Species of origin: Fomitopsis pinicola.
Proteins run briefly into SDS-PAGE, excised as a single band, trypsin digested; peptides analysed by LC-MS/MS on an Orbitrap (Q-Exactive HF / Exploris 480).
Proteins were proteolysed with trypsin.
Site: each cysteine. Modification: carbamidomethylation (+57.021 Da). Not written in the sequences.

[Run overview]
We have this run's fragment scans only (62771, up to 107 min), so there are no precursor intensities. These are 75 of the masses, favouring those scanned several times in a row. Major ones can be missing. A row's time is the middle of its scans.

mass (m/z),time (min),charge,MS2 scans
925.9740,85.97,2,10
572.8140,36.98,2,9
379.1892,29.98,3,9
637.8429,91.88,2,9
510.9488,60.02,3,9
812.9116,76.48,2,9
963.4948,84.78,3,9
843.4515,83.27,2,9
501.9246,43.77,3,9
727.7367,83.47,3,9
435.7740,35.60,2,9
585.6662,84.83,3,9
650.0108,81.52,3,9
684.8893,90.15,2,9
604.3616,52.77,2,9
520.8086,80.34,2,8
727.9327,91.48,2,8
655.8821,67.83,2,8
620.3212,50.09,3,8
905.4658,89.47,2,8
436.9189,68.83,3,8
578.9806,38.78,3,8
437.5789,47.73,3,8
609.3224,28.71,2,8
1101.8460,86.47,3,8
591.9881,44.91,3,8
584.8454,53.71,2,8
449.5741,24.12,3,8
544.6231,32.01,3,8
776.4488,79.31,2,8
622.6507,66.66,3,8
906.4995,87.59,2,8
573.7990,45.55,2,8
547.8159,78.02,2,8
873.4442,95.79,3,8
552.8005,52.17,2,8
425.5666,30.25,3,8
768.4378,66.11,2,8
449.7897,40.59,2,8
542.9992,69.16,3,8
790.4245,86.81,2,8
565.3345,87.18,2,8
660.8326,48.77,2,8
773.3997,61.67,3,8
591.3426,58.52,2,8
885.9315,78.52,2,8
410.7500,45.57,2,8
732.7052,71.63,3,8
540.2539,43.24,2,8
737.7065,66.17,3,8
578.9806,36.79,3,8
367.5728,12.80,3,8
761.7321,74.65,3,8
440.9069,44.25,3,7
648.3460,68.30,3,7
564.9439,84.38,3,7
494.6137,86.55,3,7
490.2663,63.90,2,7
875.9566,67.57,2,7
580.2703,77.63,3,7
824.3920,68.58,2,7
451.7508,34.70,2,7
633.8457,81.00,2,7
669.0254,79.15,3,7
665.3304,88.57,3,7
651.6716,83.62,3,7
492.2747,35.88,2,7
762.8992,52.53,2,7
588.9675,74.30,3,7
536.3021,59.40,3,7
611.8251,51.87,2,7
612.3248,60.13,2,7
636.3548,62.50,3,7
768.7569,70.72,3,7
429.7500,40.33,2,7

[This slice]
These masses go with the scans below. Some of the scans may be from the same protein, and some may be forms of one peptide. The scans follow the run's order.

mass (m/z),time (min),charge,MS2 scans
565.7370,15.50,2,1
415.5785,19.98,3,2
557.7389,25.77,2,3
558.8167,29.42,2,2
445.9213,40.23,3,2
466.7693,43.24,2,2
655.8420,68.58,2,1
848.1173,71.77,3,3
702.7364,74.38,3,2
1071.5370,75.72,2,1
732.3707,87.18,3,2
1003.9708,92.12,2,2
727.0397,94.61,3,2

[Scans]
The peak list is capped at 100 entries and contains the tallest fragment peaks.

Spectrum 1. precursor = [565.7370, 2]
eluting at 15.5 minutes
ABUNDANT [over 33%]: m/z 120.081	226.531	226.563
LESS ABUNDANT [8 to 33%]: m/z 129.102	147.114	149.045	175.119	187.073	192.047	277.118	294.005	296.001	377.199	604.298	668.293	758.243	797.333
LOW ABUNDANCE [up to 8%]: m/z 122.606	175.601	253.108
Rank 1: EGFEGSM(ox)TEK, probability 0.99
From: Proteasome subunit alpha type (FOMPIDRAFT_1025584, S8F268, Fomitopsis schrenkii)
Annotation:
- y1, 147.114
- y3, 377.199
- y6, 668.293
- y7, 797.333
- b2, 187.073
- y1-H2O, 129.102
- y6-CH4SO, 604.298
- F immonium, 120.081

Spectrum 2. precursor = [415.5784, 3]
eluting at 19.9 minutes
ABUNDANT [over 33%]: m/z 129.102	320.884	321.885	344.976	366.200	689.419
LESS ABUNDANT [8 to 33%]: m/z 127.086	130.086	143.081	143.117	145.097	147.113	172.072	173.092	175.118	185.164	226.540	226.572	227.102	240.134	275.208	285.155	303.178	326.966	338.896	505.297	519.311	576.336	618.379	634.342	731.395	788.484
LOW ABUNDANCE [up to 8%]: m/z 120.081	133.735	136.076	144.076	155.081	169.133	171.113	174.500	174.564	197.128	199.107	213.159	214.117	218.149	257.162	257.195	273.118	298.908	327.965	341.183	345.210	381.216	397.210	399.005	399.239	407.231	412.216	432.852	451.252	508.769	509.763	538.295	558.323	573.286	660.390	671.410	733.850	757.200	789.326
Rank 1: ATNGIVIATEKK, probability 0.99
From: Proteasome subunit alpha type (FOMPIDRAFT_1025584, S8F268, Fomitopsis schrenkii)
Annotation:
- y1, 147.113
- y2, 275.208
- y4, 505.297
- y5, 576.336
- y6, 689.419
- y6(2+), 345.210
- y7, 788.484
- b2, 173.092
- y1-H2O, 129.102
- y1-NH3, 130.086
- y2-H2O, 257.195
- y5-H2O, 558.323
- y6-H2O, 671.410
- b2-H2O, 155.081
- b6-H2O, 538.295
- a2, 145.097
- int(TNG), 273.118
- int(NGI), 285.155

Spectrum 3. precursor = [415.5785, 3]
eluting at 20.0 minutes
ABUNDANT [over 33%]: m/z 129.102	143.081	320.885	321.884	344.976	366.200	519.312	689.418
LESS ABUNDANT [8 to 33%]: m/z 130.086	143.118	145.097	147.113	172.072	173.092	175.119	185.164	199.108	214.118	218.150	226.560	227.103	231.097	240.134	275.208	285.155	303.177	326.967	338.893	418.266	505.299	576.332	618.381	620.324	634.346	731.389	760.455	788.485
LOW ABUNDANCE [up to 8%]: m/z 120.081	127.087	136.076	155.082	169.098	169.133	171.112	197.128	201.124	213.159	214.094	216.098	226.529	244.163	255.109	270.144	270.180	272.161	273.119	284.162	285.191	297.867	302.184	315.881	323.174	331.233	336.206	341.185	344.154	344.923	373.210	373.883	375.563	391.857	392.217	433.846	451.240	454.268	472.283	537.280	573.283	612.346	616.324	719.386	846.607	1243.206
The same precursor as scan 2 and at about the same time. Recurring here: that scan's b2, y1, y2, y4, y5, y6 and y7.
Rank 1: ATNGIVIATEKK, probability 0.99
From: Proteasome subunit alpha type (FOMPIDRAFT_1025584, S8F268, Fomitopsis schrenkii)
Annotation:
- y1, 147.113
- y2, 275.208
- y4, 505.299
- y5, 576.332
- y6, 689.418
- y7, 788.485
- b2, 173.092
- b4, 344.154
- y1-H2O, 129.102
- y1-NH3, 130.086
- y6-H2O(2+), 336.206
- b2-H2O, 155.082
- a2, 145.097
Further peaks fit a co-eluting peptide: AAAVTSLAK [z=2] - b2 143.081, b3 214.118, y2 218.150, y3 331.233, y4 418.266, y5 519.312, y6 618.381, y8 760.455

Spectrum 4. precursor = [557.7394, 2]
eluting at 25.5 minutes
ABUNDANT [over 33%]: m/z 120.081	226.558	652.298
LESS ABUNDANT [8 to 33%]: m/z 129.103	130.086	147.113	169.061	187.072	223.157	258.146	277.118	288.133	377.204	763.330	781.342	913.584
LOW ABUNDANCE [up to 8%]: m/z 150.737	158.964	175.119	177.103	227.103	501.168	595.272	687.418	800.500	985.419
Compared with scan 1, this peptide measures about 16.00 Da lighter. Recurring here: scan 1's b2, y1 and y3. Shifted by that mass: that scan's y6 to 652.298, y7 to 781.342.
Rank 1: EGFEGSMTEK, probability 0.99
From: Proteasome subunit alpha type (FOMPIDRAFT_1025584, S8F268, Fomitopsis schrenkii)
Annotation:
- y1, 147.113
- y3, 377.204
- y5, 595.272
- y6, 652.298
- y7, 781.342
- b2, 187.072
- y1-H2O, 129.103
- y1-NH3, 130.086
- y2-H2O, 258.146
- y7-H2O, 763.330
- b2-H2O, 169.061
- int(FE), 277.118
- F immonium, 120.081

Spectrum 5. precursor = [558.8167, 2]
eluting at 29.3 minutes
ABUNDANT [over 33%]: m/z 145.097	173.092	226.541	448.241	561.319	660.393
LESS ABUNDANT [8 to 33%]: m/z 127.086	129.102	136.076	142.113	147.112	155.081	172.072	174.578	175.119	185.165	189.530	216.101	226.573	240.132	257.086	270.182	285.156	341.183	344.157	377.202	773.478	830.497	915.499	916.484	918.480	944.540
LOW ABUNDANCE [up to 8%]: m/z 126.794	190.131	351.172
Against scan 2, this peptide measures about 128.09 Da lighter. The peaks in common include scan 2's b2 and y1. Moved by the same mass: scan 2's y4 to 377.202 (y3 here), y5 to 448.241 (y4 here), y6 to 561.319 (y5 here), y7 to 660.393 (y6 here).
Rank 1: ATNGIVIATEK, probability 0.99
From: Proteasome subunit alpha type (FOMPIDRAFT_1025584, S8F268, Fomitopsis schrenkii)
Annotation:
- y1, 147.112
- y3, 377.202
- y4, 448.241
- y5, 561.319
- y6, 660.393
- y7, 773.478
- y8, 830.497
- y9, 944.540
- b2, 173.092
- b4, 344.157
- y1-H2O, 129.102
- b2-H2O, 155.081
- a2, 145.097
- int(NG), 172.072
- int(GIV), 270.182
- int(NGI), 285.156

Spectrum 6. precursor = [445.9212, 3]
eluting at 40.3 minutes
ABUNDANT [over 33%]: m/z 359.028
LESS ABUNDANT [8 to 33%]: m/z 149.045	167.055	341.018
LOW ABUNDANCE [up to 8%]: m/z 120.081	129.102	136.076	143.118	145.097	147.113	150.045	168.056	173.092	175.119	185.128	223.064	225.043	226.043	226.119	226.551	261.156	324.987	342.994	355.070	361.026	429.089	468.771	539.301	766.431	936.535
Rank 1: TAGGIGLNIHNIR, probability 0.90
From: Ribonucleoside-diphosphate reductase (FOMPIDRAFT_1130215, S8FDH0, Fomitopsis schrenkii)
Annotation:
- y1, 175.119
- y4, 539.301
- y6, 766.431
- y8, 936.535
- y8(2+), 468.771
- b2, 173.092
- a2, 145.097

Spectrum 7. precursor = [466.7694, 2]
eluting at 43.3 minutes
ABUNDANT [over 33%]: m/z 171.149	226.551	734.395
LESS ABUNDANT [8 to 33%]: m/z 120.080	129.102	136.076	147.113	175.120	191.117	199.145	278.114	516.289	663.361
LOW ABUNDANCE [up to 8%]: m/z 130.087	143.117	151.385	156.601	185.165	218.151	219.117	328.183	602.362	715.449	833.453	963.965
Rank 1: VVAFNLNR, probability 0.99
From: Ribonucleoside-diphosphate reductase (FOMPIDRAFT_1130215, S8FDH0, Fomitopsis schrenkii)
Annotation:
- y1, 175.120
- y4, 516.289
- y5, 663.361
- y6, 734.395
- y7, 833.453
- b2, 199.145
- a2, 171.149
- F immonium, 120.080

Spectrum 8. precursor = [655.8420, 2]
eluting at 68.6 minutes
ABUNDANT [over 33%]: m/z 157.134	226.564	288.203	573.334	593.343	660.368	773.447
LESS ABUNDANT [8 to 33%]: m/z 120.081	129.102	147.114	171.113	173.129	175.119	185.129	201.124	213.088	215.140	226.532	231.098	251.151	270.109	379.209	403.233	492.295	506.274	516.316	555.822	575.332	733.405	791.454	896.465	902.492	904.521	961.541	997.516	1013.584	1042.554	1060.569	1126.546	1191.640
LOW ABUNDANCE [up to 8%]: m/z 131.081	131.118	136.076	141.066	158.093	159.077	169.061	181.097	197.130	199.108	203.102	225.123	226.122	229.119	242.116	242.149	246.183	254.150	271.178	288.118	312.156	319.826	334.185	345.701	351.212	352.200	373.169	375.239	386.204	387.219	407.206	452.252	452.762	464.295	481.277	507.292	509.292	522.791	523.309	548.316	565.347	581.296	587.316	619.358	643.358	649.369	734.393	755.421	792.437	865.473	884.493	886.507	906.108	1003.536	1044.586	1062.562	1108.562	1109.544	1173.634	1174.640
Rank 1: AIETYNLMSLR, probability 0.99
From: Ribonucleoside-diphosphate reductase (FOMPIDRAFT_1130215, S8FDH0, Fomitopsis schrenkii)
Annotation:
- y1, 175.119
- y2, 288.203
- y3, 375.239
- y4, 506.274
- y5, 619.358
- y6, 733.405
- y7, 896.465
- y8, 997.516
- y9, 1126.546
- b2, 185.129
- y1-NH3, 158.093
- y2-NH3, 271.178
- y9-H2O, 1108.562
- y9-NH3, 1109.544
- a2, 157.134
- Y immonium, 136.076
Further peaks fit a co-eluting peptide: IQHLTPTLGTEISGIDLR [z=3] - b2 242.149, b3 379.209, y3 403.233, b4 492.295, y4 516.316, y5 573.334, b5 593.343, y6 660.368, y7 773.447, y8 902.492, b8 904.521, b9 961.541, y9 1003.536, y10 1060.569, b11 1191.640

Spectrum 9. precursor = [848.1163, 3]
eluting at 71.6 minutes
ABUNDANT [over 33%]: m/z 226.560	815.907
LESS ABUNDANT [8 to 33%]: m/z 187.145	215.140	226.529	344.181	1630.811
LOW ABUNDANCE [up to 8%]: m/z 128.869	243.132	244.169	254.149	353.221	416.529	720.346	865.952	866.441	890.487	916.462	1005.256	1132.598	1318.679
Rank 1: TIEIGVVTVPSQADLESGKVEGTGR, probability 0.90
From: Proteasome subunit alpha type (FOMPIDRAFT_1025584, S8F268, Fomitopsis schrenkii)
Annotation:
- y9, 890.487
- y11, 1132.598
- y13, 1318.679
- y16, 1630.811
- y16(2+), 815.907
- b2, 215.140
- b3, 344.181
- a2, 187.145

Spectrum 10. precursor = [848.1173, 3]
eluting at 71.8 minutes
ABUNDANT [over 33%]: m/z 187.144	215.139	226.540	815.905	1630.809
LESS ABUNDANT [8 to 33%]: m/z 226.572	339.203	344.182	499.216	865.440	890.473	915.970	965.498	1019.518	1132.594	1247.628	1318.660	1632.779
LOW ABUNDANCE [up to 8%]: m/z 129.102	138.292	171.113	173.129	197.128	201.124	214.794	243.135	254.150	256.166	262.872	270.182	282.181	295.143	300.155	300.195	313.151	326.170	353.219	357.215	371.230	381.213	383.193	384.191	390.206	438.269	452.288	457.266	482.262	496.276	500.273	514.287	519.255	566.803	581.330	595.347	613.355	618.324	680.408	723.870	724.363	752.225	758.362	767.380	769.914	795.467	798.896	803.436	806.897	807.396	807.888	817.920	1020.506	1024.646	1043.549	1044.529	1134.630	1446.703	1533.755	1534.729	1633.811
Same precursor as scan 9 and at about the same time. The peaks in common include scan 9's b2, b3, y9, y11, y13, y16 and y16(2+).
Rank 1: TIEIGVVTVPSQADLESGKVEGTGR, probability 0.99
From: Proteasome subunit alpha type (FOMPIDRAFT_1025584, S8F268, Fomitopsis schrenkii)
Annotation:
- y4, 390.206
- y5, 519.255
- y6, 618.324
- y8, 803.436
- y9, 890.473
- y10, 1019.518
- y11, 1132.594
- y11(2+), 566.803
- y12, 1247.628
- y13, 1318.660
- y14, 1446.703
- y14(2+), 723.870
- y15, 1533.755
- y15(2+), 767.380
- y16, 1630.809
- y16(2+), 815.905
- y17(2+), 865.440
- y18(2+), 915.970
- y19(2+), 965.498
- y21(2+), 1043.549
- b2, 215.139
- b3, 344.182
- b4, 457.266
- b5, 514.287
- b6, 613.355
- y15-H2O(2+), 758.362
- y16-H2O(2+), 806.897
- y16-NH3(2+), 807.396
- b2-H2O, 197.128
- b3-H2O, 326.170
- b5-H2O, 496.276
- b6-H2O, 595.347
- b8-H2O, 795.467
- a2, 187.144
- int(IG), 171.113
- int(VT-CO), 173.129
- int(VT), 201.124
- int(IE), 243.135
- int(GVV), 256.166
- int(IGV), 270.182
- int(VVT-H2O), 282.181
- int(PSQ-H2O), 295.143
- int(EIG), 300.155
- int(VVT), 300.195
- int(PSQ), 313.151
- int(KVE-H2O), 339.203
- int(KVE), 357.215
- int(PSQA), 384.191
- int(PSQAD), 499.216

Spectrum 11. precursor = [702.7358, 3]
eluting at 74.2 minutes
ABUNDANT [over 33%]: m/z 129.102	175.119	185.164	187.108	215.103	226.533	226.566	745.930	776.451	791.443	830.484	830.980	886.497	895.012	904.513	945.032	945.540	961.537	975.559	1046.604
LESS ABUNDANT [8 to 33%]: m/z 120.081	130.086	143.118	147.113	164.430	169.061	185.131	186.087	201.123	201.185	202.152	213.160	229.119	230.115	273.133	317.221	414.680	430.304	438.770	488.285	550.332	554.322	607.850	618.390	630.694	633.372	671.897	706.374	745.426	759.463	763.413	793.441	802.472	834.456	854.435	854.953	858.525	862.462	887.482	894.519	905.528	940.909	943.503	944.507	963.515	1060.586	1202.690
Rank 1: LVQIEHALAAVGQGTTSLGIK, probability 0.99
From: Proteasome subunit alpha type (FOMPIDRAFT_1025584, S8F268, Fomitopsis schrenkii)
Annotation:
- y1, 147.113
- y3, 317.221
- y4, 430.304
- y6, 618.390
- y8, 776.451
- y10, 961.537
- y11, 1060.586
- b2, 213.160
- b7, 791.443
- b8, 904.513
- b9, 975.559
- b9(2+), 488.285
- b10, 1046.604
- b12, 1202.690
- y1-H2O, 129.102
- y1-NH3, 130.086
- y9-H2O, 886.497
- y10-NH3, 944.507
- a2, 185.164

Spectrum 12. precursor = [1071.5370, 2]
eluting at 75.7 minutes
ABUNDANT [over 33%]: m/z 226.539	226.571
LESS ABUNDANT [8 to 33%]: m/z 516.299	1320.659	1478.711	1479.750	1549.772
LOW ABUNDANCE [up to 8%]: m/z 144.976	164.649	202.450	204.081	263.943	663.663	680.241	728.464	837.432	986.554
Rank 1: ATGSYIAGTNGYSNGIVPMLR, probability 0.60
From: Ribonucleoside-diphosphate reductase (FOMPIDRAFT_1130215, S8FDH0, Fomitopsis schrenkii), if the peptide is right
Annotation:
- y4, 516.299
- y9, 986.554
- y12, 1320.659
- y15, 1549.772

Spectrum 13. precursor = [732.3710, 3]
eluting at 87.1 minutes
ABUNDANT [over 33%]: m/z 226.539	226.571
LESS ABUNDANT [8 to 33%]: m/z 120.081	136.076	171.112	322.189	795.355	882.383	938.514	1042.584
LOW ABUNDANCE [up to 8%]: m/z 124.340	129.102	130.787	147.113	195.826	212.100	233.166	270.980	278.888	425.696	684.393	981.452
Rank 1: VAIICPNIGIVYSGM(ox)GPDFR, probability 0.90
From: Proteasome subunit alpha type (FOMPIDRAFT_1025584, S8F268, Fomitopsis schrenkii)
Annotation:
- y2, 322.189
- y7, 795.355
- y8, 882.383
- b2, 171.112
- b9, 938.514
- y9-CH4SO, 981.452
- F immonium, 120.081
- Y immonium, 136.076

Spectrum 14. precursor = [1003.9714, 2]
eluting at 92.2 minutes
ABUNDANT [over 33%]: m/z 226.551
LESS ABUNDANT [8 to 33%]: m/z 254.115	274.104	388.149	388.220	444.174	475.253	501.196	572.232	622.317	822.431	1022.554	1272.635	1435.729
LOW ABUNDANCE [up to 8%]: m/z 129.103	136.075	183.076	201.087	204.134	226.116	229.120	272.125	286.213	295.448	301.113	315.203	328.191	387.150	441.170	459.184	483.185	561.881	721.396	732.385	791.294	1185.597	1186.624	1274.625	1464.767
Rank 1: (ac)-ASADGGAYSYSLTVFSPSGK, probability 0.99
From: Proteasome subunit alpha type (FOMPIDRAFT_1025584, S8F268, Fomitopsis schrenkii)
Annotation:
- y2, 204.134
- y4, 388.220
- y5, 475.253
- y6, 622.317
- y7, 721.396
- y8, 822.431
- y10, 1022.554
- y11, 1185.597
- y12, 1272.635
- y13, 1435.729
- b2, 201.087
- b3, 272.125
- b4, 387.150
- b5, 444.174
- b6, 501.196
- b7, 572.232
- y1-H2O, 129.103
- b2-H2O, 183.076
- b3-H2O, 254.115
- b6-H2O, 483.185
- int(SAD), 274.104
- int(ADGG), 301.113
- Y immonium, 136.075

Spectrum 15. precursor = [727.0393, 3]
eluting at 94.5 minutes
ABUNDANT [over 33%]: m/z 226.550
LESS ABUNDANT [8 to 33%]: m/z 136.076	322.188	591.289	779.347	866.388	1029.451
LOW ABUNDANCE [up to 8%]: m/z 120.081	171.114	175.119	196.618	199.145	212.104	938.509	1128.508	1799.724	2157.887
Against scan 13, the neutral mass is about 16.00 Da lighter. The peaks in common include that scan's b2, b9 and y2. Shifted by that mass: that scan's y7 to 779.347, y8 to 866.388.
Rank 1: VAIICPNIGIVYSGMGPDFR, probability 0.90
From: Proteasome subunit alpha type (FOMPIDRAFT_1025584, S8F268, Fomitopsis schrenkii)
Annotation:
- y1, 175.119
- y2, 322.188
- y5, 591.289
- y7, 779.347
- y8, 866.388
- y9, 1029.451
- y10, 1128.508
- b2, 171.114
- b9, 938.509
- int(PN), 212.104
- F immonium, 120.081
- Y immonium, 136.076

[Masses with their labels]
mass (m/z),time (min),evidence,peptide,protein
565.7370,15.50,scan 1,EGFEGSM(ox)TEK,Proteasome subunit alpha type (S8F268)
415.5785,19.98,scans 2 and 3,ATNGIVIATEKK,Proteasome subunit alpha type (S8F268)
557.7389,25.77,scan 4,EGFEGSMTEK,Proteasome subunit alpha type (S8F268)
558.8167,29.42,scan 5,ATNGIVIATEK,Proteasome subunit alpha type (S8F268)
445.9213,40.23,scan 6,TAGGIGLNIHNIR,Ribonucleoside-diphosphate reductase (S8FDH0)
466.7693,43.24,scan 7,VVAFNLNR,Ribonucleoside-diphosphate reductase (S8FDH0)
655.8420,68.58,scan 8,AIETYNLMSLR,Ribonucleoside-diphosphate reductase (S8FDH0)
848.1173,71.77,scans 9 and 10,TIEIGVVTVPSQADLESGKVEGTGR,Proteasome subunit alpha type (S8F268)
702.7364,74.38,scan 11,LVQIEHALAAVGQGTTSLGIK,Proteasome subunit alpha type (S8F268)
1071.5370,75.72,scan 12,ATGSYIAGTNGYSNGIVPMLR (uncertain),"Ribonucleoside-diphosphate reductase (S8FDH0), if the peptide is right"
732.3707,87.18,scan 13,VAIICPNIGIVYSGM(ox)GPDFR,Proteasome subunit alpha type (S8F268)
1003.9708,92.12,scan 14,(ac)-ASADGGAYSYSLTVFSPSGK,Proteasome subunit alpha type (S8F268)
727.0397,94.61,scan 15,VAIICPNIGIVYSGMGPDFR,Proteasome subunit alpha type (S8F268)

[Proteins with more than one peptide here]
- Scans 1, 2, 3, 4, 5, 9, 10, 11, 13, 14 and 15: 7 peptides of Proteasome subunit alpha type (FOMPIDRAFT_1025584, S8F268, Fomitopsis schrenkii). These scans cover residues 2-54, 68-87 and 201-235 of its 254 residues.
- Scans 6, 7 and 8: 3 peptides of Ribonucleoside-diphosphate reductase (FOMPIDRAFT_1130215, S8FDH0, Fomitopsis schrenkii). These scans cover residues 187-197, 245-257 and 472-479 of its 870 residues. Scan 12 may belong here too.